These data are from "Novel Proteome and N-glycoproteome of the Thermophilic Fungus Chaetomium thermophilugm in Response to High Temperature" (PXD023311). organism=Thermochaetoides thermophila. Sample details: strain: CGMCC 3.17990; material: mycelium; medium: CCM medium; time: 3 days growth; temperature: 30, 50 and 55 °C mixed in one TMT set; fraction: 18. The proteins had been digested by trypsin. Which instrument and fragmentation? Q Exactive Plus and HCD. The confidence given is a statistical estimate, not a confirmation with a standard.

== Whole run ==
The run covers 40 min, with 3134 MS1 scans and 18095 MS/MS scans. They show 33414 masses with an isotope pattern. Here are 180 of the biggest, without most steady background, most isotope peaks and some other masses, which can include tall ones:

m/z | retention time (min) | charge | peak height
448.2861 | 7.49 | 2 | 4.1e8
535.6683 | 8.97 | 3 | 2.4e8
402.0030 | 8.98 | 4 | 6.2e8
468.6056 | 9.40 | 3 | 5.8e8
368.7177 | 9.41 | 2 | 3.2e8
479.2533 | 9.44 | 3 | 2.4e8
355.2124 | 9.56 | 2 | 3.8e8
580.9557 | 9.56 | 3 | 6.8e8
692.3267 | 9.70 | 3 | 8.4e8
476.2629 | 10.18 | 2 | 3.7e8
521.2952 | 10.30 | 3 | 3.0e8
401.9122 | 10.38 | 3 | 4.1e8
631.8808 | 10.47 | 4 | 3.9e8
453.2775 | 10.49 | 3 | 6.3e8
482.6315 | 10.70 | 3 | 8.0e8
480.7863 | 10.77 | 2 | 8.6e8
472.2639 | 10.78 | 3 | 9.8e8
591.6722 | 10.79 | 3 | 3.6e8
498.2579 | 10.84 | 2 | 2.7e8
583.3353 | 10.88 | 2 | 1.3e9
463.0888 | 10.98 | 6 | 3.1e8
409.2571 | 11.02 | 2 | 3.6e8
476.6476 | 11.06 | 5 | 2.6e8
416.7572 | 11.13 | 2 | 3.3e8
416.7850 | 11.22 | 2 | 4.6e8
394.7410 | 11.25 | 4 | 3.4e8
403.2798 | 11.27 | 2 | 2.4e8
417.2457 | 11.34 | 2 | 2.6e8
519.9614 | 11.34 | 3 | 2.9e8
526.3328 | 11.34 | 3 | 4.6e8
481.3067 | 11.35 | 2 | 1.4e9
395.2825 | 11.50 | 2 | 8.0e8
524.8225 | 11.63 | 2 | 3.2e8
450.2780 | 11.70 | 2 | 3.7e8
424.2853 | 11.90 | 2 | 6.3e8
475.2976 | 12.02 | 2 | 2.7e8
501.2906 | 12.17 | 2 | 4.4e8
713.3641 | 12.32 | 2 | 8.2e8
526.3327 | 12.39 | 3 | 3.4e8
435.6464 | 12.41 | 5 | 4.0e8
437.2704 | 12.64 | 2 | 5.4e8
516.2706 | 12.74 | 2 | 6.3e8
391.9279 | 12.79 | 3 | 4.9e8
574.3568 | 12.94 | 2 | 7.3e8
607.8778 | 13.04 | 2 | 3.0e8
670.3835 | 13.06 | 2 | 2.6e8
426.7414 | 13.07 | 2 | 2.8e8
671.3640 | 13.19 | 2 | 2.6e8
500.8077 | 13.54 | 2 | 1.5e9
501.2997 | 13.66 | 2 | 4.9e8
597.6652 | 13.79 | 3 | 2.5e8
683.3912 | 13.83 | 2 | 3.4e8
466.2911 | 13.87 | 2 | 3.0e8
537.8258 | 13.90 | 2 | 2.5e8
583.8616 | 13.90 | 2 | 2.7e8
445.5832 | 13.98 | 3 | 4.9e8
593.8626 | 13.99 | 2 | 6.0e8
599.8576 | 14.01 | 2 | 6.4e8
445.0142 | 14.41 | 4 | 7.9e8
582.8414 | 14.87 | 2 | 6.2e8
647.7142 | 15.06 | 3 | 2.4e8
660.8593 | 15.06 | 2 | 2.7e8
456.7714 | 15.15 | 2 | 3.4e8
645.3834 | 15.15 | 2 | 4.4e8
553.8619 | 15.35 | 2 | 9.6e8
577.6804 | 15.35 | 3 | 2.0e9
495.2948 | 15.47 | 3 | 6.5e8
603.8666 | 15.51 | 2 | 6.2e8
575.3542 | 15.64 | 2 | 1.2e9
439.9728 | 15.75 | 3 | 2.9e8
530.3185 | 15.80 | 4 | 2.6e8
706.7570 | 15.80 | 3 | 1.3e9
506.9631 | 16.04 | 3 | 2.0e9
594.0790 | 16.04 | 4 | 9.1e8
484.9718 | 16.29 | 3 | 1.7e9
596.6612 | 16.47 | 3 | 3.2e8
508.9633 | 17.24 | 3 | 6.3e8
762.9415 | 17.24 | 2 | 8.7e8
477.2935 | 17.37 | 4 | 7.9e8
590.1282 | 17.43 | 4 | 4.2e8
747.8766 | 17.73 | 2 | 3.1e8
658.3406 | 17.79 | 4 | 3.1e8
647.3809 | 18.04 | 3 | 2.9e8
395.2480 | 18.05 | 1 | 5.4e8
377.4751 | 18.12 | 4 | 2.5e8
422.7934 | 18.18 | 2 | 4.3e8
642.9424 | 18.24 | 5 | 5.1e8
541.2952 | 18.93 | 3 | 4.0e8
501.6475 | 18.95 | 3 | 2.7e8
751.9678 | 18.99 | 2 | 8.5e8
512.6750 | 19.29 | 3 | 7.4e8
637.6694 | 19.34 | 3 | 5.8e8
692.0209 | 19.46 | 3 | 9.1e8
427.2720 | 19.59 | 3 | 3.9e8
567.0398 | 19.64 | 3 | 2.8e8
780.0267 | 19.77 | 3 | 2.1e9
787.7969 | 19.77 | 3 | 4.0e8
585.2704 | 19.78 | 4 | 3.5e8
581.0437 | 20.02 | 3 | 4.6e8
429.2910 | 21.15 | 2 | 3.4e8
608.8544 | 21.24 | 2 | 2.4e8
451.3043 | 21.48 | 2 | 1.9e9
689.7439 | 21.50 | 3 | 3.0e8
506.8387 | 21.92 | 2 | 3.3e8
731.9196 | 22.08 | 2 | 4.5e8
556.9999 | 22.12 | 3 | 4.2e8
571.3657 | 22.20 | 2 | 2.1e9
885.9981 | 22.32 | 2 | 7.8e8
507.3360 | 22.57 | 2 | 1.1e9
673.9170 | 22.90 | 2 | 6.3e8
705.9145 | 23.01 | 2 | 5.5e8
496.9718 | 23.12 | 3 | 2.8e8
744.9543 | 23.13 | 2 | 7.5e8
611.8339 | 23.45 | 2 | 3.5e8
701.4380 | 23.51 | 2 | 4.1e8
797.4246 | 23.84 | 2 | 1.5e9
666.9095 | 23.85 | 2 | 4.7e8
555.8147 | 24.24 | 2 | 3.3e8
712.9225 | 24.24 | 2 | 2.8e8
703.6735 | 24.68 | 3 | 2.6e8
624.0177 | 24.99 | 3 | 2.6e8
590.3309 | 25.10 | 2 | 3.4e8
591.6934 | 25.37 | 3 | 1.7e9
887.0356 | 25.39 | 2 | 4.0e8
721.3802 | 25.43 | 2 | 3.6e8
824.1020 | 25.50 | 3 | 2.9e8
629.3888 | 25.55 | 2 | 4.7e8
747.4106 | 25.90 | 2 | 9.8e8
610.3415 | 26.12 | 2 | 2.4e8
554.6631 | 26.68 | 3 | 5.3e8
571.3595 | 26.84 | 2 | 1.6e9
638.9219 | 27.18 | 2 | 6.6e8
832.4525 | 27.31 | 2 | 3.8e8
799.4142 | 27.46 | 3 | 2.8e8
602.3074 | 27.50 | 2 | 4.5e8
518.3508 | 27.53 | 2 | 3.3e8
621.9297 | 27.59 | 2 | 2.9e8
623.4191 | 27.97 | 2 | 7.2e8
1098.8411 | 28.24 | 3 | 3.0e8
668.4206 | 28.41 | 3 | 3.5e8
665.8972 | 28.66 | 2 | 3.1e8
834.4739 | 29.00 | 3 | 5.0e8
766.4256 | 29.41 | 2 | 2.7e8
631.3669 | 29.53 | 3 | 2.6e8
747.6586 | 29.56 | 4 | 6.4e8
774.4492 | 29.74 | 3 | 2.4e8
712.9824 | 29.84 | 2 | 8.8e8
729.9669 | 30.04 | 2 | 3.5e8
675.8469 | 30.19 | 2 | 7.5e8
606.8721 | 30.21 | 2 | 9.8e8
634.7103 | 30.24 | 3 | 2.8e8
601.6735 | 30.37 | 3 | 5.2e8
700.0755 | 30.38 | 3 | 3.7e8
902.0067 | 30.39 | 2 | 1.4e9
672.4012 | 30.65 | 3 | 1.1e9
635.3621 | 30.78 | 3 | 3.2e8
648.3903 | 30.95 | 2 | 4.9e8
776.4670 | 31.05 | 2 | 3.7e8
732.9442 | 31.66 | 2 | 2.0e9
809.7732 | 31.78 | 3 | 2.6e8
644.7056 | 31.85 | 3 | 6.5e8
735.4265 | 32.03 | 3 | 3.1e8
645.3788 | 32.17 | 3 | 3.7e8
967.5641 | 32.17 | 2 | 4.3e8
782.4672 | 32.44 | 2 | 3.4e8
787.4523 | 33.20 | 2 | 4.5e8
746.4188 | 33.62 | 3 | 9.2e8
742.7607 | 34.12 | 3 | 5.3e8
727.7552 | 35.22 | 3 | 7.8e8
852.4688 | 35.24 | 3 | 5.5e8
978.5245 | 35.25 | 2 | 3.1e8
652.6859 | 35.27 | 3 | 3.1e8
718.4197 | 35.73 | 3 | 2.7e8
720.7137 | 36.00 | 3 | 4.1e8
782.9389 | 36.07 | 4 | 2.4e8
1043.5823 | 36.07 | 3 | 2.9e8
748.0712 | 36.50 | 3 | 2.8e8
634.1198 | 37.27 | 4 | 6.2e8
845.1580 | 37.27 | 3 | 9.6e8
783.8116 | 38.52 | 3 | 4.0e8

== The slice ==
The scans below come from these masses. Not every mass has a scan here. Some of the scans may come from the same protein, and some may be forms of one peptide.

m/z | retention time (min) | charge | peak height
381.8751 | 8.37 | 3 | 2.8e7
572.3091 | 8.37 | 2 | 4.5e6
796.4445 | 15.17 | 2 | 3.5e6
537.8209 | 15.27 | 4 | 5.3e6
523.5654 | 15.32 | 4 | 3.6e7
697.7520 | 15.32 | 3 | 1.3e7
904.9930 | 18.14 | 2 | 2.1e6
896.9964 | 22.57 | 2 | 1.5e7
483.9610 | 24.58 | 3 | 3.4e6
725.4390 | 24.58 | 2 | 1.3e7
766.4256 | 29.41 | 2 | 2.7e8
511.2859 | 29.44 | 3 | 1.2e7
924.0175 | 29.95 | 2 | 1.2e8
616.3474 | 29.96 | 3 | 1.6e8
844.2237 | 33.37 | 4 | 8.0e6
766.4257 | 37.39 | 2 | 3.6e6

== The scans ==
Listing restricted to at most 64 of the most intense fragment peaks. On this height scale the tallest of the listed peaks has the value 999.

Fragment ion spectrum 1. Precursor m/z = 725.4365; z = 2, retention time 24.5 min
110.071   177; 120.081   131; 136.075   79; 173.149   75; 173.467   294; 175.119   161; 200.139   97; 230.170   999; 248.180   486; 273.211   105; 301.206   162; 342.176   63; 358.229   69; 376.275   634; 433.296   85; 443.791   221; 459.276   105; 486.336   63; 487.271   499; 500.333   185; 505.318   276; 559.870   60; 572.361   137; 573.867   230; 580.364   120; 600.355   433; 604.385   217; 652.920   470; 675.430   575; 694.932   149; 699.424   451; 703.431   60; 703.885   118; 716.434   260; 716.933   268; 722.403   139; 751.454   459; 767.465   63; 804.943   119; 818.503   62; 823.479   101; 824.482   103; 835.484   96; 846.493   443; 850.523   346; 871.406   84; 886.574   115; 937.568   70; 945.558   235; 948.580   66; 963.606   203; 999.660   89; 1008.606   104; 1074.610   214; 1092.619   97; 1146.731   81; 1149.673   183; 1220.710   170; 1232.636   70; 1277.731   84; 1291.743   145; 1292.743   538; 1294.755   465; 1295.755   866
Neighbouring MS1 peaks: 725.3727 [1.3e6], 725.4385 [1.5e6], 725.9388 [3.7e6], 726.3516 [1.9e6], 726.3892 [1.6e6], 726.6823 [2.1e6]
Possible peptides:
  (tmt)-AGEIVFVEK(tmt): confident, 99%
Fragment annotation:
110.071   177 unknown; 120.081   131 immonium F; 136.075   79 unknown; 173.149   75 unknown; 173.467   294 unknown; 175.119   161 unknown; 200.139   97 unknown; 230.170   999 cleaved tag; 248.180   486 unknown; 273.211   105 a1+; 301.206   162 b1+; 342.176   63 unknown; 358.229   69 b2+; 376.275   634 y1+; 433.296   85 unknown; 443.791   221 unknown; 459.276   105 a3+; 486.336   63 unknown; 487.271   499 b3+; 500.333   185 unknown; 505.318   276 y2+; 559.870   60 unknown; 572.361   137 a4+; 573.867   230 unknown; 580.364   120 unknown; 600.355   433 b4+; 604.385   217 y3+; 652.920   470 unknown; 675.430   575 unknown; 694.932   149 unknown; 699.424   451 b5+; 703.431   60 unknown; 703.885   118 unknown; 716.434   260 precursor-H2O++; 716.933   268 precursor-H2O++ isotope; 722.403   139 unknown; 751.454   459 y4+; 767.465   63 unknown; 804.943   119 unknown; 818.503   62 unknown; 823.479   101 unknown; 824.482   103 unknown; 835.484   96 unknown; 846.493   443 b6+; 850.523   346 y5+; 871.406   84 unknown; 886.574   115 unknown; 937.568   70 unknown; 945.558   235 b7+; 948.580   66 unknown; 963.606   203 y6+; 999.660   89 unknown; 1008.606   104 unknown; 1074.610   214 b8+; 1092.619   97 unknown; 1146.731   81 unknown; 1149.673   183 y8+; 1220.710   170 unknown; 1232.636   70 unknown; 1277.731   84 unknown; 1291.743   145 unknown; 1292.743   538 unknown; 1294.755   465 unknown; 1295.755   866 unknown

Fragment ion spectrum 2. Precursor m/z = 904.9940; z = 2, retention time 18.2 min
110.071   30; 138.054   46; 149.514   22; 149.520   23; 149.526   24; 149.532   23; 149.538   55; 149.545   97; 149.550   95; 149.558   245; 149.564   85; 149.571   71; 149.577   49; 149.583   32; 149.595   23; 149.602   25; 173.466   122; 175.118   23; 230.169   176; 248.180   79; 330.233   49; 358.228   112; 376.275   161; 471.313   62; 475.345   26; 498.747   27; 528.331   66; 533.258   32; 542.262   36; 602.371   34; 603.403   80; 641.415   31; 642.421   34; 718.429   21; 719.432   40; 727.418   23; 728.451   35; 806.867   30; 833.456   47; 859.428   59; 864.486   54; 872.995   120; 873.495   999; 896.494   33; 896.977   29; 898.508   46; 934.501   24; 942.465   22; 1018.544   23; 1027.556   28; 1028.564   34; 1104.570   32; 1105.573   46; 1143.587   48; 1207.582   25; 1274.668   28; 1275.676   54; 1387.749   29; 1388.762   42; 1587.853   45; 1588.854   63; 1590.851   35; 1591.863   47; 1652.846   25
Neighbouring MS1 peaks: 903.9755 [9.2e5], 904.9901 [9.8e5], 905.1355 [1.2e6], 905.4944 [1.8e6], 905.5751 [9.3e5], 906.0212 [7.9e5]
Possible peptides:
  (tmt)-QLGLSM(ox)TDDQVK(tmt): confident, 99%
Fragment annotation:
110.071   30 unknown; 138.054   46 unknown; 149.514   22 unknown; 149.520   23 unknown; 149.526   24 unknown; 149.532   23 unknown; 149.538   55 unknown; 149.545   97 unknown; 149.550   95 unknown; 149.558   245 unknown; 149.564   85 unknown; 149.571   71 unknown; 149.577   49 unknown; 149.583   32 unknown; 149.595   23 unknown; 149.602   25 unknown; 173.466   122 unknown; 175.118   23 unknown; 230.169   176 cleaved tag; 248.180   79 unknown; 330.233   49 a1+; 358.228   112 b1+; 376.275   161 y1+; 471.313   62 b2+; 475.345   26 y2+; 498.747   27 unknown; 528.331   66 b3+; 533.258   32 unknown; 542.262   36 unknown; 602.371   34 unknown; 603.403   80 y3+; 641.415   31 b4+; 642.421   34 unknown; 718.429   21 y4+; 719.432   40 unknown; 727.418   23 unknown; 728.451   35 b5+; 806.867   30 unknown; 833.456   47 y5+; 859.428   59 unknown; 864.486   54 unknown; 872.995   120 precursor-CH4SO++; 873.495   999 unknown; 896.494   33 unknown; 896.977   29 unknown; 898.508   46 unknown; 934.501   24 y6+; 942.465   22 unknown; 1018.544   23 unknown; 1027.556   28 b8-CH4SO+; 1028.564   34 b8-CH4SO+ isotope; 1104.570   32 y8-CH4SO+; 1105.573   46 unknown; 1143.587   48 unknown; 1207.582   25 unknown; 1274.668   28 unknown; 1275.676   54 unknown; 1387.749   29 unknown; 1388.762   42 unknown; 1587.853   45 unknown; 1588.854   63 unknown; 1590.851   35 unknown; 1591.863   47 unknown; 1652.846   25 unknown

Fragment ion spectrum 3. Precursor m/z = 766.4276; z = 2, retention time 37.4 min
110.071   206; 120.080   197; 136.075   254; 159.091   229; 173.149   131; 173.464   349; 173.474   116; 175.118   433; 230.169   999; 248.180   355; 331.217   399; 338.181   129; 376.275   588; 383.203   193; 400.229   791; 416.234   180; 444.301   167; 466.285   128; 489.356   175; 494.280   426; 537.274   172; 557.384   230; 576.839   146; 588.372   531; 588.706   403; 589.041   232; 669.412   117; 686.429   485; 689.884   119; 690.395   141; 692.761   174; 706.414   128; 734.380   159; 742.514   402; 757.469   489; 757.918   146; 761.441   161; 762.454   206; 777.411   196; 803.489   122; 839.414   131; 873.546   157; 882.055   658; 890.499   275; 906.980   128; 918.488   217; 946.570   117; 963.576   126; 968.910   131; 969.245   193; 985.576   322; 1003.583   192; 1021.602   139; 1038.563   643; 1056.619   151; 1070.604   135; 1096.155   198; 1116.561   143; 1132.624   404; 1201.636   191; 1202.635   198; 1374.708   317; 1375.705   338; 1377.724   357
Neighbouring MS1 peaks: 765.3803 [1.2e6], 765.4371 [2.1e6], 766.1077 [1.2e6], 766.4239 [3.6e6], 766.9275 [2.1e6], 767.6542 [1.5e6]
Possible peptides:
  (tmt)-TYPWLLEPGAR: confident, 99%
Fragment annotation:
110.071   206 unknown; 120.080   197 unknown; 136.075   254 immonium Y; 159.091   229 immonium W; 173.149   131 unknown; 173.464   349 unknown; 173.474   116 unknown; 175.118   433 y1+; 230.169   999 cleaved tag; 248.180   355 unknown; 331.217   399 b1+; 338.181   129 unknown; 376.275   588 unknown; 383.203   193 y4-NH3+; 400.229   791 y4+; 416.234   180 unknown; 444.301   167 unknown; 466.285   128 a2+; 489.356   175 unknown; 494.280   426 b2+; 537.274   172 unknown; 557.384   230 unknown; 576.839   146 unknown; 588.372   531 unknown; 588.706   403 unknown; 589.041   232 unknown; 669.412   117 unknown; 686.429   485 unknown; 689.884   119 unknown; 690.395   141 unknown; 692.761   174 unknown; 706.414   128 unknown; 734.380   159 unknown; 742.514   402 unknown; 757.469   489 unknown; 757.918   146 precursor-NH3++; 761.441   161 unknown; 762.454   206 unknown; 777.411   196 b4+; 803.489   122 unknown; 839.414   131 unknown; 873.546   157 unknown; 882.055   658 unknown; 890.499   275 b5+; 906.980   128 unknown; 918.488   217 unknown; 946.570   117 unknown; 963.576   126 unknown; 968.910   131 unknown; 969.245   193 unknown; 985.576   322 b6-H2O+; 1003.583   192 b6+; 1021.602   139 unknown; 1038.563   643 y9+; 1056.619   151 unknown; 1070.604   135 unknown; 1096.155   198 unknown; 1116.561   143 unknown; 1132.624   404 b7+; 1201.636   191 y10+; 1202.635   198 y10+ isotope; 1374.708   317 unknown; 1375.705   338 unknown; 1377.724   357 unknown

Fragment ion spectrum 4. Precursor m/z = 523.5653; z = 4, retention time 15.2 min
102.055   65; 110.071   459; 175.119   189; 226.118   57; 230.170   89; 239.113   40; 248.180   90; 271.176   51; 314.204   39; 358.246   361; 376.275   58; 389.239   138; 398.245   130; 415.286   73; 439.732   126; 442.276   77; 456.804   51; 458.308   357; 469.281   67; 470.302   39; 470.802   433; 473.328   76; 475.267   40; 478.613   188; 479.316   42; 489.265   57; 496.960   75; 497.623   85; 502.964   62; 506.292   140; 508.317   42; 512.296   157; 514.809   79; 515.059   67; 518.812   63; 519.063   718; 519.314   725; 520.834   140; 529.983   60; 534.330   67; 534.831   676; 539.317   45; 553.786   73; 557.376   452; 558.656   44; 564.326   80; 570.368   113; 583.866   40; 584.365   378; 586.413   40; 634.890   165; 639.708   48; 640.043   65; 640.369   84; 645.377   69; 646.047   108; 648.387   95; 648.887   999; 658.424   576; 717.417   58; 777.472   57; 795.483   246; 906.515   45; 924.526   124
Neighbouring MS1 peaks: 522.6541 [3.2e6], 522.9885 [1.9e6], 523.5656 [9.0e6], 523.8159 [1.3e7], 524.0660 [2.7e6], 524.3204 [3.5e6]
Possible peptides:
  (tmt)-AGK(tmt)PQQVEHTVGILR: confident, 99%
Fragment annotation:
102.055   65 immonium E; 110.071   459 immonium H; 175.119   189 y1+; 226.118   57 internal-PQ; 230.170   89 cleaved tag; 239.113   40 internal-HT; 248.180   90 unknown; 271.176   51 y2-NH3+; 314.204   39 unknown; 358.246   361 b3++; 376.275   58 unknown; 389.239   138 y7-H2O++; 398.245   130 y7++; 415.286   73 internal-GK(tmt); 439.732   126 unknown; 442.276   77 unknown; 456.804   51 unknown; 458.308   357 y4+; 469.281   67 unknown; 470.302   39 unknown; 470.802   433 b5++; 473.328   76 unknown; 475.267   40 unknown; 478.613   188 b9+++; 479.316   42 unknown; 489.265   57 unknown; 496.960   75 unknown; 497.623   85 unknown; 502.964   62 unknown; 506.292   140 unknown; 508.317   42 unknown; 512.296   157 y9++; 514.809   79 unknown; 515.059   67 unknown; 518.812   63 unknown; 519.063   718 precursor-H2O++++; 519.314   725 precursor-NH3++++; 520.834   140 unknown; 529.983   60 unknown; 534.330   67 unknown; 534.831   676 b6++; 539.317   45 unknown; 553.786   73 unknown; 557.376   452 y5+; 558.656   44 unknown; 564.326   80 b12+++; 570.368   113 unknown; 583.866   40 unknown; 584.365   378 b7++; 586.413   40 unknown; 634.890   165 unknown; 639.708   48 unknown; 640.043   65 unknown; 640.369   84 unknown; 645.377   69 unknown; 646.047   108 unknown; 648.387   95 unknown; 648.887   999 b8++; 658.424   576 y6+; 717.417   58 b9++; 777.472   57 y7-H2O+; 795.483   246 y7+; 906.515   45 y8-H2O+; 924.526   124 y8+

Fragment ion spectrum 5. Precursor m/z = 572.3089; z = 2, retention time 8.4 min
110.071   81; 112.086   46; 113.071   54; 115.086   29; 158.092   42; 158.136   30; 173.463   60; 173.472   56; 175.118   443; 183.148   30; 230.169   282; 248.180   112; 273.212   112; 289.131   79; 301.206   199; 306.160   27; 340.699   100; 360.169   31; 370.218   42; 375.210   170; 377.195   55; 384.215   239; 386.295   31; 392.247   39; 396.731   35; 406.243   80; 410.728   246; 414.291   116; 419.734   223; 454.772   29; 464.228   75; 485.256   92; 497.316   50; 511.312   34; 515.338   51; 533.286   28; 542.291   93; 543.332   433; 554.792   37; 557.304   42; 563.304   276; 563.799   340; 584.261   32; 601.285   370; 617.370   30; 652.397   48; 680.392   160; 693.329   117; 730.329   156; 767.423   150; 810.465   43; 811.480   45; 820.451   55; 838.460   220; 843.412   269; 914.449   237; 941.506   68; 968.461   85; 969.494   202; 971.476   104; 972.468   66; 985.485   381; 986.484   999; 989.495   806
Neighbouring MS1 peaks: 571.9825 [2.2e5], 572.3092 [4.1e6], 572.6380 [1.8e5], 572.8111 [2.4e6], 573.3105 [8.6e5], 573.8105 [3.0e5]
Possible peptides:
  (tmt)-ALEHSAMR: confident, 99%
Fragment annotation:
110.071   81 immonium H; 112.086   46 immonium R-NH3; 113.071   54 unknown; 115.086   29 unknown; 158.092   42 y1-NH3+; 158.136   30 unknown; 173.463   60 unknown; 173.472   56 unknown; 175.118   443 y1+; 183.148   30 unknown; 230.169   282 cleaved tag; 248.180   112 unknown; 273.212   112 a1+; 289.131   79 y2-NH3+; 301.206   199 b1+; 306.160   27 y2+; 340.699   100 b4++; 360.169   31 y3-NH3+; 370.218   42 unknown; 375.210   170 b5-H2O++; 377.195   55 y3+; 384.215   239 b5++; 386.295   31 a2+; 392.247   39 unknown; 396.731   35 unknown; 406.243   80 unknown; 410.728   246 b6-H2O++; 414.291   116 b2+; 419.734   223 b6++; 454.772   29 unknown; 464.228   75 y4+; 485.256   92 b7++; 497.316   50 unknown; 511.312   34 unknown; 515.338   51 a3+; 533.286   28 unknown; 542.291   93 unknown; 543.332   433 b3+; 554.792   37 unknown; 557.304   42 unknown; 563.304   276 precursor-H2O++; 563.799   340 precursor-NH3++; 584.261   32 y5-NH3+; 601.285   370 y5+; 617.370   30 unknown; 652.397   48 a4+; 680.392   160 b4+; 693.329   117 unknown; 730.329   156 y6+; 767.423   150 b5+; 810.465   43 a6+; 811.480   45 unknown; 820.451   55 b6-H2O+; 838.460   220 b6+; 843.412   269 y7+; 914.449   237 unknown; 941.506   68 a7+; 968.461   85 unknown; 969.494   202 b7+; 971.476   104 unknown; 972.468   66 unknown; 985.485   381 unknown; 986.484   999 unknown; 989.495   806 unknown

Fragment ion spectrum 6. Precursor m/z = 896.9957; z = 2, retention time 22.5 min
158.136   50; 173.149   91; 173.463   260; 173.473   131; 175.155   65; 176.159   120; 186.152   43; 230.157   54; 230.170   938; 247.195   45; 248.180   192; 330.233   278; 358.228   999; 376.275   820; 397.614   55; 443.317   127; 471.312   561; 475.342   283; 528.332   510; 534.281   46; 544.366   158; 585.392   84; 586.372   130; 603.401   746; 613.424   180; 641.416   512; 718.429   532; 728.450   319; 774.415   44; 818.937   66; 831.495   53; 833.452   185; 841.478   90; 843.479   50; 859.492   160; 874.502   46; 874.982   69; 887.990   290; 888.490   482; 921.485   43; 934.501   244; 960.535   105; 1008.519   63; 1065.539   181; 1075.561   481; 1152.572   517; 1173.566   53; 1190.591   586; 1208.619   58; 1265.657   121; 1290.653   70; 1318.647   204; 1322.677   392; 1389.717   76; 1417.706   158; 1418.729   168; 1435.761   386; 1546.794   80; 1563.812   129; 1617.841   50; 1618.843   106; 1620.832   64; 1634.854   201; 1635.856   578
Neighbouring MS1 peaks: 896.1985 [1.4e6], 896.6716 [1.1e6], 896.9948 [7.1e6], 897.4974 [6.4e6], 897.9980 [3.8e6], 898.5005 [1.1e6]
Compared with scan 2, this peptide measures about 16.00 Da lighter. Recurring here: scan 2's b4+, b5+, y1+, y2+, y3+, y4+, y5+ and y6+.
Possible peptides:
  (tmt)-QLGLSMTDDQVK(tmt): confident, 99%
Fragment annotation:
158.136   50 unknown; 173.149   91 unknown; 173.463   260 unknown; 173.473   131 unknown; 175.155   65 unknown; 176.159   120 unknown; 186.152   43 unknown; 230.157   54 unknown; 230.170   938 cleaved tag; 247.195   45 unknown; 248.180   192 unknown; 330.233   278 a1+; 358.228   999 b1+; 376.275   820 y1+; 397.614   55 unknown; 443.317   127 a2+; 471.312   561 b2+; 475.342   283 y2+; 528.332   510 b3+; 534.281   46 unknown; 544.366   158 unknown; 585.392   84 y3-H2O+; 586.372   130 y3-NH3+; 603.401   746 y3+; 613.424   180 a4+; 641.416   512 b4+; 718.429   532 y4+; 728.450   319 b5+; 774.415   44 unknown; 818.937   66 unknown; 831.495   53 a6+; 833.452   185 y5+; 841.478   90 b6-H2O+; 843.479   50 unknown; 859.492   160 b6+; 874.502   46 unknown; 874.982   69 unknown; 887.990   290 precursor-H2O++; 888.490   482 precursor-H2O++ isotope; 921.485   43 unknown; 934.501   244 y6+; 960.535   105 b7+; 1008.519   63 unknown; 1065.539   181 y7+; 1075.561   481 b8+; 1152.572   517 y8+; 1173.566   53 b9-NH3+; 1190.591   586 b9+; 1208.619   58 unknown; 1265.657   121 y9+; 1290.653   70 a10+; 1318.647   204 b10+; 1322.677   392 y10+; 1389.717   76 a11+; 1417.706   158 b11+; 1418.729   168 y11-NH3+; 1435.761   386 y11+; 1546.794   80 unknown; 1563.812   129 unknown; 1617.841   50 unknown; 1618.843   106 unknown; 1620.832   64 unknown; 1634.854   201 unknown; 1635.856   578 unknown

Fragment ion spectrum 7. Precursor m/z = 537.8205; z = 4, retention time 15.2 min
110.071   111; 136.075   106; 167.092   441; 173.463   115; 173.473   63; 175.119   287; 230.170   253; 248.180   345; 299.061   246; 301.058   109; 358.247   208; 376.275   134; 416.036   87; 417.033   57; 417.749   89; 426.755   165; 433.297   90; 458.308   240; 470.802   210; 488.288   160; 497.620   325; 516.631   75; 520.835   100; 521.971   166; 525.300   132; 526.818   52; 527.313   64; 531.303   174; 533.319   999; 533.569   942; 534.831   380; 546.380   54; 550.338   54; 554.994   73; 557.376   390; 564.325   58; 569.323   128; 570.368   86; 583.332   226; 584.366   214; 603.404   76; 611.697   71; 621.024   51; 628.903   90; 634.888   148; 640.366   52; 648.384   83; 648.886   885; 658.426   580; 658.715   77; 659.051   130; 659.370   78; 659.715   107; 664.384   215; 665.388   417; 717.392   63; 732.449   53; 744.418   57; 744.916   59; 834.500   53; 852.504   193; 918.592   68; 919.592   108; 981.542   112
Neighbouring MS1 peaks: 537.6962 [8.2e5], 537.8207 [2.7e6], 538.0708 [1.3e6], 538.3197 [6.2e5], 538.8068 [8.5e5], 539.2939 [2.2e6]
Relative to scan 4, this peptide measures about 57.02 Da heavier. Shared peaks include that scan's b5++, b6++, b7++, b8++, y1+, y4+, y5+ and y6+. Shifted by that mass, divided by the ion's charge: scan 4's b9+++ to 497.620, b12+++ to 583.332, y7+ to 852.504, y7++ to 426.755, y8+ to 981.542.
Possible peptides:
  (tmt)-AGK(tmt)PQQVEH(cam)TVGILR: probable, 90%
Fragment annotation:
110.071   111 immonium H; 136.075   106 unknown; 167.092   441 unknown; 173.463   115 unknown; 173.473   63 unknown; 175.119   287 y1+; 230.170   253 cleaved tag; 248.180   345 unknown; 299.061   246 unknown; 301.058   109 unknown; 358.247   208 b3++; 376.275   134 unknown; 416.036   87 unknown; 417.033   57 unknown; 417.749   89 y7-H2O++; 426.755   165 y7++; 433.297   90 unknown; 458.308   240 y4+; 470.802   210 b5++; 488.288   160 unknown; 497.620   325 b9+++; 516.631   75 unknown; 520.835   100 unknown; 521.971   166 unknown; 525.300   132 unknown; 526.818   52 unknown; 527.313   64 unknown; 531.303   174 b10+++; 533.319   999 precursor-H2O++++; 533.569   942 precursor-NH3++++; 534.831   380 b6++; 546.380   54 unknown; 550.338   54 unknown; 554.994   73 unknown; 557.376   390 y5+; 564.325   58 b11+++; 569.323   128 unknown; 570.368   86 unknown; 583.332   226 b12+++; 584.366   214 b7++; 603.404   76 unknown; 611.697   71 unknown; 621.024   51 b13+++; 628.903   90 unknown; 634.888   148 unknown; 640.366   52 unknown; 648.384   83 unknown; 648.886   885 b8++; 658.426   580 y6+; 658.715   77 b14+++; 659.051   130 b14+++ isotope; 659.370   78 unknown; 659.715   107 unknown; 664.384   215 unknown; 665.388   417 unknown; 717.392   63 y12++; 732.449   53 unknown; 744.418   57 unknown; 744.916   59 unknown; 834.500   53 y7-H2O+; 852.504   193 y7+; 918.592   68 unknown; 919.592   108 unknown; 981.542   112 y8+

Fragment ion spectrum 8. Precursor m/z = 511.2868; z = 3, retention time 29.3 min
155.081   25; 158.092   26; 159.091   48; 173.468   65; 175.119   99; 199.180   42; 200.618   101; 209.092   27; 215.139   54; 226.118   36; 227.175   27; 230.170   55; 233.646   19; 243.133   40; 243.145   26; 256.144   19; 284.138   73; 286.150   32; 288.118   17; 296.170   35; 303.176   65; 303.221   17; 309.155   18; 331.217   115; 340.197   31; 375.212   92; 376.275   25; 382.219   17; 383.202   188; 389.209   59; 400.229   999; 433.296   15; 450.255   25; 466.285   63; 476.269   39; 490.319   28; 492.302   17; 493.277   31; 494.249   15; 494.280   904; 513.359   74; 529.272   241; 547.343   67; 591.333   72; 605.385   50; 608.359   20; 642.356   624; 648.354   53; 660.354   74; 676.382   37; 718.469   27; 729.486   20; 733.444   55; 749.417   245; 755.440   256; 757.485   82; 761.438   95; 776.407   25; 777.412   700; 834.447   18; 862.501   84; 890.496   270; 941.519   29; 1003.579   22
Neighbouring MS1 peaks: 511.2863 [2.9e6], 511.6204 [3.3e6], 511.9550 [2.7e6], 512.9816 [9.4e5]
Same neutral mass as scan 3, in a different charge state, but 8 min earlier. The peaks in common include scan 3's b1+, b2+, b4+, b5+, b6+, y1+ and y4+.
Possible peptides:
  (tmt)-TYPWLLEPGAR: confident, 99%
Fragment annotation:
155.081   25 internal-PG; 158.092   26 y1-NH3+; 159.091   48 immonium W; 173.468   65 unknown; 175.119   99 y1+; 199.180   42 internal-LL-CO; 200.618   101 y4++; 209.092   27 unknown; 215.139   54 internal-LE-CO; 226.118   36 internal-PGA; 227.175   27 internal-LL; 230.170   55 cleaved tag; 233.646   19 unknown; 243.133   40 internal-LE; 243.145   26 unknown; 256.144   19 internal-PW-CO; 284.138   73 internal-PW; 286.150   32 y3-NH3+; 288.118   17 unknown; 296.170   35 unknown; 303.176   65 y3+; 303.221   17 a1+; 309.155   18 unknown; 331.217   115 b1+; 340.197   31 unknown; 375.212   92 unknown; 376.275   25 unknown; 382.219   17 y4-H2O+; 383.202   188 y4-NH3+; 389.209   59 unknown; 400.229   999 y4+; 433.296   15 unknown; 450.255   25 unknown; 466.285   63 a2+; 476.269   39 b2-H2O+; 490.319   28 unknown; 492.302   17 unknown; 493.277   31 unknown; 494.249   15 unknown; 494.280   904 b2+; 513.359   74 unknown; 529.272   241 y5+; 547.343   67 unknown; 591.333   72 b3+; 605.385   50 unknown; 608.359   20 unknown; 642.356   624 y6+; 648.354   53 unknown; 660.354   74 unknown; 676.382   37 unknown; 718.469   27 unknown; 729.486   20 unknown; 733.444   55 unknown; 749.417   245 a4+; 755.440   256 y7+; 757.485   82 unknown; 761.438   95 unknown; 776.407   25 unknown; 777.412   700 b4+; 834.447   18 unknown; 862.501   84 a5+; 890.496   270 b5+; 941.519   29 y8+; 1003.579   22 b6+

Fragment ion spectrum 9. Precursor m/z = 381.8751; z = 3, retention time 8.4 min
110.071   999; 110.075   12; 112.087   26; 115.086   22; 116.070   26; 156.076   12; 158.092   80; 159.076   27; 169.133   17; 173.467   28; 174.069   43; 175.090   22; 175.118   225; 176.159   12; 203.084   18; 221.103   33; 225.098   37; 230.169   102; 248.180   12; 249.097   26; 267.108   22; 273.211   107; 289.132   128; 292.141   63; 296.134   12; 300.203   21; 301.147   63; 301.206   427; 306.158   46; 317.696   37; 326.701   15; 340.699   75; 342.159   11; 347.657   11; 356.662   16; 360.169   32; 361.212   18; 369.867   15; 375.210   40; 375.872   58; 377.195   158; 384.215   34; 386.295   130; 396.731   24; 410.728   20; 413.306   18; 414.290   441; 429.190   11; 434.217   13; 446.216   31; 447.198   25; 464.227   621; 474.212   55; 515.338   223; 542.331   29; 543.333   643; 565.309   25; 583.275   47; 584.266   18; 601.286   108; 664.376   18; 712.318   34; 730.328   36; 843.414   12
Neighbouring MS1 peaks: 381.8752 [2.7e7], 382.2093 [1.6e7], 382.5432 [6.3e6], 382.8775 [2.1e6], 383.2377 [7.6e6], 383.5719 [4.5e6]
The same neutral mass as scan 5, at another charge and at about the same time. Shared peaks include scan 5's b5++, y1+, y2+, y3+, y4+, y5+, y6+ and y7+.
Possible peptides:
  (tmt)-ALEHSAMR: confident, 99%
Fragment annotation:
110.071   999 immonium H; 110.075   12 unknown; 112.087   26 immonium R-NH3; 115.086   22 unknown; 116.070   26 unknown; 156.076   12 unknown; 158.092   80 y1-NH3+; 159.076   27 internal-SA; 169.133   17 unknown; 173.467   28 unknown; 174.069   43 unknown; 175.090   22 internal-AM-CO; 175.118   225 y1+; 176.159   12 unknown; 203.084   18 internal-AM; 221.103   33 unknown; 225.098   37 internal-HS; 230.169   102 cleaved tag; 248.180   12 unknown; 249.097   26 internal-EH-H2O; 267.108   22 internal-EH; 273.211   107 a1+; 289.132   128 y2-NH3+; 292.141   63 y5-H2O++; 296.134   12 internal-HSA; 300.203   21 unknown; 301.147   63 y5++; 301.206   427 b1+; 306.158   46 y2+; 317.696   37 unknown; 326.701   15 unknown; 340.699   75 b4++; 342.159   11 unknown; 347.657   11 unknown; 356.662   16 y6-H2O++; 360.169   32 y3-NH3+; 361.212   18 unknown; 369.867   15 unknown; 375.210   40 b5-H2O++; 375.872   58 precursor-H2O+++; 377.195   158 y3+; 384.215   34 b5++; 386.295   130 a2+; 396.731   24 unknown; 410.728   20 b6-H2O++; 413.306   18 unknown; 414.290   441 b2+; 429.190   11 unknown; 434.217   13 unknown; 446.216   31 y4-H2O+; 447.198   25 y4-NH3+; 464.227   621 y4+; 474.212   55 unknown; 515.338   223 a3+; 542.331   29 unknown; 543.333   643 b3+; 565.309   25 unknown; 583.275   47 y5-H2O+; 584.266   18 unknown; 601.286   108 y5+; 664.376   18 unknown; 712.318   34 y6-H2O+; 730.328   36 y6+; 843.414   12 y7+

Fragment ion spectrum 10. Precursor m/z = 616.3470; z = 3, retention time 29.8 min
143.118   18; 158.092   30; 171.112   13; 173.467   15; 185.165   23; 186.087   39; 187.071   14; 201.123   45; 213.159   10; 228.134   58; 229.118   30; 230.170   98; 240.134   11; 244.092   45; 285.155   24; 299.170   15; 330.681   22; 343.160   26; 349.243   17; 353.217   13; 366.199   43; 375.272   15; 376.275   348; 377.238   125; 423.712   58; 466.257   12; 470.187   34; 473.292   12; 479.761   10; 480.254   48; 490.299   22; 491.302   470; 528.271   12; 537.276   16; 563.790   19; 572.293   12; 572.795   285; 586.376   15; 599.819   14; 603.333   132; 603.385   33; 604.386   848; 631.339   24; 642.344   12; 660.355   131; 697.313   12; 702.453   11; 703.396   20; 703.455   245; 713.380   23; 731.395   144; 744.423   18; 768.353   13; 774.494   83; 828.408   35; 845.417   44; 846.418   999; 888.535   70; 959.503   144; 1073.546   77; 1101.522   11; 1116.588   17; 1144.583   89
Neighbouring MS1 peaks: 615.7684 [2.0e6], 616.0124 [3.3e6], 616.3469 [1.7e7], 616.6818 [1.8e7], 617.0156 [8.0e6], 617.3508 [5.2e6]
Possible peptides:
  (tmt)-FPEGADINAVLDK(tmt): confident, 99%
Fragment annotation:
143.118   18 internal-AV-CO; 158.092   30 internal-NA-CO; 171.112   13 internal-AV; 173.467   15 unknown; 185.165   23 internal-VL-CO; 186.087   39 internal-NA; 187.071   14 internal-EG; 201.123   45 internal-DI-CO; 213.159   10 internal-VL; 228.134   58 internal-IN; 229.118   30 internal-DI; 230.170   98 cleaved tag; 240.134   11 unknown; 244.092   45 internal-GAD; 285.155   24 internal-NAV; 299.170   15 internal-INA; 330.681   22 unknown; 343.160   26 internal-DIN; 349.243   17 a1+; 353.217   13 unknown; 366.199   43 unknown; 375.272   15 unknown; 376.275   348 y1+; 377.238   125 b1+; 423.712   58 unknown; 466.257   12 unknown; 470.187   34 internal-PEGAD; 473.292   12 y2-H2O+; 479.761   10 unknown; 480.254   48 unknown; 490.299   22 unknown; 491.302   470 y2+; 528.271   12 unknown; 537.276   16 unknown; 563.790   19 unknown; 572.293   12 unknown; 572.795   285 unknown; 586.376   15 y3-H2O+; 599.819   14 unknown; 603.333   132 b3+; 603.385   33 unknown; 604.386   848 y3+; 631.339   24 unknown; 642.344   12 b4-H2O+; 660.355   131 b4+; 697.313   12 unknown; 702.453   11 unknown; 703.396   20 a5+; 703.455   245 y4+; 713.380   23 b5-H2O+; 731.395   144 b5+; 744.423   18 unknown; 768.353   13 unknown; 774.494   83 y5+; 828.408   35 b6-H2O+; 845.417   44 unknown; 846.418   999 b6+; 888.535   70 y6+; 959.503   144 b7+; 1073.546   77 b8+; 1101.522   11 unknown; 1116.588   17 a9+; 1144.583   89 b9+

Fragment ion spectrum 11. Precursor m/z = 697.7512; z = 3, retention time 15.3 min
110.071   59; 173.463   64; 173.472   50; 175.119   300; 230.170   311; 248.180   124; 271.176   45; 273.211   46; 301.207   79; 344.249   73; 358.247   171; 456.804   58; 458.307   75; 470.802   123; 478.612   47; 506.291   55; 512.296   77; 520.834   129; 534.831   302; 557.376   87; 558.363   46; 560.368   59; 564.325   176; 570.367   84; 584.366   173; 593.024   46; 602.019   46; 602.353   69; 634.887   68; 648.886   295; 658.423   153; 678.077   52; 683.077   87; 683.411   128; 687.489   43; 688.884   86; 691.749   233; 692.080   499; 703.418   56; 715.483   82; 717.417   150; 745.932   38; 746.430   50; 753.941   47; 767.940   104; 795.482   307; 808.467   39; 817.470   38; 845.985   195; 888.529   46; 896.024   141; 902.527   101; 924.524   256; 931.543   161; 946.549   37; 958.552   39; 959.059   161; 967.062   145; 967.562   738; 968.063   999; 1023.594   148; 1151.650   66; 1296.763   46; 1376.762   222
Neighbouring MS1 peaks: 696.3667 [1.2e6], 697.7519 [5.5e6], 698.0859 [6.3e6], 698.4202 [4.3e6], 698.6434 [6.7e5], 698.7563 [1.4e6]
The same neutral mass as scan 4, in a different charge state and at about the same time. Shared peaks include that scan's b9++, y1+, y4+, y5+, y6+, y7+, y8+ and y9++.
Possible peptides:
  (tmt)-AGK(tmt)PQQVEHTVGILR: confident, 99%
Fragment annotation:
110.071   59 immonium H; 173.463   64 unknown; 173.472   50 unknown; 175.119   300 y1+; 230.170   311 cleaved tag; 248.180   124 unknown; 271.176   45 y2-NH3+; 273.211   46 a1+; 301.207   79 b1+; 344.249   73 unknown; 358.247   171 b3++; 456.804   58 unknown; 458.307   75 y4+; 470.802   123 b5++; 478.612   47 unknown; 506.291   55 unknown; 512.296   77 y9++; 520.834   129 unknown; 534.831   302 b6++; 557.376   87 y5+; 558.363   46 unknown; 560.368   59 unknown; 564.325   176 unknown; 570.367   84 unknown; 584.366   173 b7++; 593.024   46 unknown; 602.019   46 unknown; 602.353   69 unknown; 634.887   68 unknown; 648.886   295 b8++; 658.423   153 y6+; 678.077   52 unknown; 683.077   87 unknown; 683.411   128 unknown; 687.489   43 a3+; 688.884   86 y12++; 691.749   233 precursor-H2O+++; 692.080   499 precursor-NH3+++; 703.418   56 unknown; 715.483   82 b3+; 717.417   150 b9++; 745.932   38 unknown; 746.430   50 unknown; 753.941   47 unknown; 767.940   104 b10++; 795.482   307 y7+; 808.467   39 b11-H2O++; 817.470   38 b11++; 845.985   195 b12++; 888.529   46 unknown; 896.024   141 y14++; 902.527   101 b13++; 924.524   256 y8+; 931.543   161 unknown; 946.549   37 unknown; 958.552   39 unknown; 959.059   161 unknown; 967.062   145 unknown; 967.562   738 unknown; 968.063   999 unknown; 1023.594   148 y9+; 1151.650   66 y10+; 1296.763   46 b8+; 1376.762   222 y12+

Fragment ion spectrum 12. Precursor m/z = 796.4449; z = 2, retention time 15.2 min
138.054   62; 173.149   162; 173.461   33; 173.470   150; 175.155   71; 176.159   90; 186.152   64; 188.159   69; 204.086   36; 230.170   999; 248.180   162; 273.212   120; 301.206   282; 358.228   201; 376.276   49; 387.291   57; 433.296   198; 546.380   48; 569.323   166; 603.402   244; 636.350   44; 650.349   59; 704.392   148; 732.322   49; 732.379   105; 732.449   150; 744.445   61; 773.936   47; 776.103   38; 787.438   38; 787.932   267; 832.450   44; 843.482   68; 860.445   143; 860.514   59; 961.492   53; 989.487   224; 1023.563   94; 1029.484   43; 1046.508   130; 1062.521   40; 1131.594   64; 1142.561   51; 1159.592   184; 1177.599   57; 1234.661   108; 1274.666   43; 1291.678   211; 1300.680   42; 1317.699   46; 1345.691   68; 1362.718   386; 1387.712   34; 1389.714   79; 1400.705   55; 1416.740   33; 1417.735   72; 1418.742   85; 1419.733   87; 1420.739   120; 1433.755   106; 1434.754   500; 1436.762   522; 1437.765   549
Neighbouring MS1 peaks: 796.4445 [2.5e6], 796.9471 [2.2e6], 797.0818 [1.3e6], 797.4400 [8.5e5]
Possible peptides: unknown

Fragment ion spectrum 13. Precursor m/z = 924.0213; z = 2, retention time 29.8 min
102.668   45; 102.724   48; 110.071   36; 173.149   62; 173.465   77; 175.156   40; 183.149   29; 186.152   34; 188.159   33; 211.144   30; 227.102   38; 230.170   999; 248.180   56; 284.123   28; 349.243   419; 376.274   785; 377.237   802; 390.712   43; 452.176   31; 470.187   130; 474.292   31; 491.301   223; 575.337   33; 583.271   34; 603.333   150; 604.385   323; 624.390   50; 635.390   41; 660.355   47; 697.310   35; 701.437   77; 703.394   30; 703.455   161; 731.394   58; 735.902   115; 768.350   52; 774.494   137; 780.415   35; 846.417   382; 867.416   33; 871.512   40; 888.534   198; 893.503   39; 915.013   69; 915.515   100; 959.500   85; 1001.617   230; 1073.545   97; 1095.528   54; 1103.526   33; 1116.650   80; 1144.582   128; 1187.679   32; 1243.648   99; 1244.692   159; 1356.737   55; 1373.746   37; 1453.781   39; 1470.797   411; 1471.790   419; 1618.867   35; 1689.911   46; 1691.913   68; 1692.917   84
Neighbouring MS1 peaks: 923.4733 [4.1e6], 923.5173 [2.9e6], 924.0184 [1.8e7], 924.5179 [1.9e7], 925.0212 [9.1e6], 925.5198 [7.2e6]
Same neutral mass as scan 10, at another charge and at about the same time. The peaks in common include scan 10's b8+, b9+, y1+, y2+, y3+, y4+, y5+ and y6+.
Possible peptides:
  (tmt)-FPEGADINAVLDK(tmt): confident, 99%
Fragment annotation:
102.668   45 unknown; 102.724   48 unknown; 110.071   36 unknown; 173.149   62 unknown; 173.465   77 unknown; 175.156   40 unknown; 183.149   29 unknown; 186.152   34 unknown; 188.159   33 unknown; 211.144   30 unknown; 227.102   38 internal-PE; 230.170   999 cleaved tag; 248.180   56 unknown; 284.123   28 internal-PEG; 349.243   419 a1+; 376.274   785 y1+; 377.237   802 b1+; 390.712   43 unknown; 452.176   31 unknown; 470.187   130 internal-PEGAD; 474.292   31 b2+; 491.301   223 y2+; 575.337   33 a3+; 583.271   34 internal-PEGADI; 603.333   150 b3+; 604.385   323 y3+; 624.390   50 unknown; 635.390   41 unknown; 660.355   47 b4+; 697.310   35 unknown; 701.437   77 unknown; 703.394   30 a5+; 703.455   161 y4+; 731.394   58 b5+; 735.902   115 y12++; 768.350   52 unknown; 774.494   137 y5+; 780.415   35 unknown; 846.417   382 b6+; 867.416   33 unknown; 871.512   40 y6-NH3+; 888.534   198 y6+; 893.503   39 unknown; 915.013   69 precursor-H2O++; 915.515   100 precursor-H2O++ isotope; 959.500   85 b7+; 1001.617   230 y7+; 1073.545   97 b8+; 1095.528   54 unknown; 1103.526   33 unknown; 1116.650   80 y8+; 1144.582   128 b9+; 1187.679   32 y9+; 1243.648   99 b10+; 1244.692   159 y10+; 1356.737   55 b11+; 1373.746   37 y11+; 1453.781   39 unknown; 1470.797   411 y12+; 1471.790   419 y12+ isotope; 1618.867   35 unknown; 1689.911   46 unknown; 1691.913   68 unknown; 1692.917   84 unknown

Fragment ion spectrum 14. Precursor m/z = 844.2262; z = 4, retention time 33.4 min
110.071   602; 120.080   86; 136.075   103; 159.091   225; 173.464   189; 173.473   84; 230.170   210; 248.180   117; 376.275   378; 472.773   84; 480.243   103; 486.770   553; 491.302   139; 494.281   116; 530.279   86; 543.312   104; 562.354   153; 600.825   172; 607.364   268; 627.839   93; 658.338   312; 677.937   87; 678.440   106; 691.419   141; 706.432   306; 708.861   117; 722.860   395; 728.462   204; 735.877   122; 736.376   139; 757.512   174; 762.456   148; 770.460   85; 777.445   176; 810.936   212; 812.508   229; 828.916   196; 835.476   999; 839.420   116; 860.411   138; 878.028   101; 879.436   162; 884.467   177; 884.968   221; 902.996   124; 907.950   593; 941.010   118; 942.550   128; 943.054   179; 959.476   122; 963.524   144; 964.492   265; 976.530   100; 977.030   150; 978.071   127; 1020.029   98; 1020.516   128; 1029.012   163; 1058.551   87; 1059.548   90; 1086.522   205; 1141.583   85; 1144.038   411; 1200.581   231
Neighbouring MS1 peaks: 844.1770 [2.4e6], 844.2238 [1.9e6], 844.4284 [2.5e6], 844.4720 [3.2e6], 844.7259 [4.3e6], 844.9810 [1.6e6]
Possible peptides:
  (tmt)-LALDK(tmt)IEITPAMEAQGTGLWNTWK(tmt): probable, 90%
Fragment annotation:
110.071   602 unknown; 120.080   86 unknown; 136.075   103 unknown; 159.091   225 immonium W; 173.464   189 unknown; 173.473   84 unknown; 230.170   210 cleaved tag; 248.180   117 unknown; 376.275   378 y1+; 472.773   84 unknown; 480.243   103 unknown; 486.770   553 unknown; 491.302   139 unknown; 494.281   116 unknown; 530.279   86 unknown; 543.312   104 unknown; 562.354   153 y2+; 600.825   172 unknown; 607.364   268 unknown; 627.839   93 unknown; 658.338   312 unknown; 677.937   87 b8++; 678.440   106 b8++ isotope; 691.419   141 unknown; 706.432   306 unknown; 708.861   117 unknown; 722.860   395 unknown; 728.462   204 b9++; 735.877   122 unknown; 736.376   139 unknown; 757.512   174 unknown; 762.456   148 unknown; 770.460   85 unknown; 777.445   176 y4+; 810.936   212 unknown; 812.508   229 b11++; 828.916   196 unknown; 835.476   999 unknown; 839.420   116 unknown; 860.411   138 unknown; 878.028   101 b12++; 879.436   162 unknown; 884.467   177 unknown; 884.968   221 unknown; 902.996   124 unknown; 907.950   593 unknown; 941.010   118 unknown; 942.550   128 b13++; 943.054   179 b13++ isotope; 959.476   122 unknown; 963.524   144 y5+; 964.492   265 unknown; 976.530   100 unknown; 977.030   150 unknown; 978.071   127 b14++; 1020.029   98 unknown; 1020.516   128 unknown; 1029.012   163 unknown; 1058.551   87 unknown; 1059.548   90 unknown; 1086.522   205 unknown; 1141.583   85 unknown; 1144.038   411 unknown; 1200.581   231 unknown

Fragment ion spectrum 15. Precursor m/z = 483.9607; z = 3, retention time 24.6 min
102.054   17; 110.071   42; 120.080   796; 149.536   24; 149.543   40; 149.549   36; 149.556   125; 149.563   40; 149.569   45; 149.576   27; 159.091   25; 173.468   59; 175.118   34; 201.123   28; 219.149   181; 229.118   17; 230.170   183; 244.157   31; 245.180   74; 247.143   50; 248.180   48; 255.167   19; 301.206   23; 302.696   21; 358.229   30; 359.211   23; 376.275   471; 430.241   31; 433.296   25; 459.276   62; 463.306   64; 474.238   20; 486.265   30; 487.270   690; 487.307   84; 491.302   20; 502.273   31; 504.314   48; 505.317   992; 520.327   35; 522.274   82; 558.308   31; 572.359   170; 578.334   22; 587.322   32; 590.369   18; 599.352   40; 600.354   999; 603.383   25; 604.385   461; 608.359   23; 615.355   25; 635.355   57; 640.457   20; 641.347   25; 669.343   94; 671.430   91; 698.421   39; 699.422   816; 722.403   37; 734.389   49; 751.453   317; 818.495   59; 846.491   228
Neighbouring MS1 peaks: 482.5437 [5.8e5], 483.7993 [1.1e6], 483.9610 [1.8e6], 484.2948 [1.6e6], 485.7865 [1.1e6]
Same neutral mass as scan 1, at another charge and at about the same time. Shared peaks include scan 1's b3+, b4+, b5+, b6+, y1+, y2+, y3+ and y4+.
Possible peptides:
  (tmt)-AGEIVFVEK(tmt): confident, 99%
Fragment annotation:
102.054   17 immonium E; 110.071   42 unknown; 120.080   796 immonium F; 149.536   24 unknown; 149.543   40 unknown; 149.549   36 unknown; 149.556   125 unknown; 149.563   40 unknown; 149.569   45 unknown; 149.576   27 unknown; 159.091   25 unknown; 173.468   59 unknown; 175.118   34 unknown; 201.123   28 internal-VE-CO; 219.149   181 internal-VF-CO; 229.118   17 internal-VE; 230.170   183 cleaved tag; 244.157   31 y2-H2O++; 245.180   74 unknown; 247.143   50 internal-VF; 248.180   48 unknown; 255.167   19 unknown; 301.206   23 b1+; 302.696   21 y3++; 358.229   30 b2+; 359.211   23 unknown; 376.275   471 y1+; 430.241   31 unknown; 433.296   25 unknown; 459.276   62 a3+; 463.306   64 unknown; 474.238   20 unknown; 486.265   30 unknown; 487.270   690 b3+; 487.307   84 y2-H2O+; 491.302   20 unknown; 502.273   31 unknown; 504.314   48 unknown; 505.317   992 y2+; 520.327   35 unknown; 522.274   82 unknown; 558.308   31 unknown; 572.359   170 a4+; 578.334   22 unknown; 587.322   32 unknown; 590.369   18 unknown; 599.352   40 unknown; 600.354   999 b4+; 603.383   25 unknown; 604.385   461 y3+; 608.359   23 unknown; 615.355   25 unknown; 635.355   57 unknown; 640.457   20 unknown; 641.347   25 unknown; 669.343   94 unknown; 671.430   91 a5+; 698.421   39 unknown; 699.422   816 b5+; 722.403   37 unknown; 734.389   49 unknown; 751.453   317 y4+; 818.495   59 a6+; 846.491   228 b6+

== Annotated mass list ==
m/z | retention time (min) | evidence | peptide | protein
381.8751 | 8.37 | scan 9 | (tmt)-ALEHSAMR | CTP synthase (G0RXU2)
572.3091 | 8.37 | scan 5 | (tmt)-ALEHSAMR | CTP synthase (G0RXU2)
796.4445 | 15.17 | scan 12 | unknown | -
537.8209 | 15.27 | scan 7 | (tmt)-AGK(tmt)PQQVEH(cam)TVGILR | ATP citrate synthase (G0S248)
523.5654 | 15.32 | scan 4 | (tmt)-AGK(tmt)PQQVEHTVGILR | ATP citrate synthase (G0S248)
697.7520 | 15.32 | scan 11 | (tmt)-AGK(tmt)PQQVEHTVGILR | ATP citrate synthase (G0S248)
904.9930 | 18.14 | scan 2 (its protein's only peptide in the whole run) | (tmt)-QLGLSM(ox)TDDQVK(tmt) | homocitrate synthase (G0S969) (rests on one peptide)
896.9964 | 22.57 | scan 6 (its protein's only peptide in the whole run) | (tmt)-QLGLSMTDDQVK(tmt) | homocitrate synthase (G0S969) (rests on one peptide)
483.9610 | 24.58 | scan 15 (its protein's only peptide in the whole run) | (tmt)-AGEIVFVEK(tmt) | SET domain-containing protein (G0SC03) (rests on one peptide)
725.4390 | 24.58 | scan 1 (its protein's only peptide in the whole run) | (tmt)-AGEIVFVEK(tmt) | SET domain-containing protein (G0SC03) (rests on one peptide)
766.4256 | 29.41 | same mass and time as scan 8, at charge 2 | (tmt)-TYPWLLEPGAR | ATP citrate synthase (G0S248)
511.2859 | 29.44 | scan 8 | (tmt)-TYPWLLEPGAR | ATP citrate synthase (G0S248)
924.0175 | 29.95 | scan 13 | (tmt)-FPEGADINAVLDK(tmt) | ATP citrate synthase (G0S248)
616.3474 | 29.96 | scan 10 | (tmt)-FPEGADINAVLDK(tmt) | ATP citrate synthase (G0S248)
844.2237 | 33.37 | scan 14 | (tmt)-LALDK(tmt)IEITPAMEAQGTGLWNTWK(tmt) | CTP synthase (G0RXU2)
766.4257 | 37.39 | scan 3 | (tmt)-TYPWLLEPGAR | ATP citrate synthase (G0S248)

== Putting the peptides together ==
- Scans 3, 4, 7, 8, 10, 11 and 13: 3 peptides of ATP citrate synthase (CTHT_0015970, G0S248, Chaetomium thermophilum). These scans cover residues 47-59, 63-73 and 108-122 of its 489 residues.
- Scans 5, 9 and 14: 2 peptides of CTP synthase (CTHT_0000390, G0RXU2, Chaetomium thermophilum). These scans cover residues 268-291 and 323-330 of its 580 residues.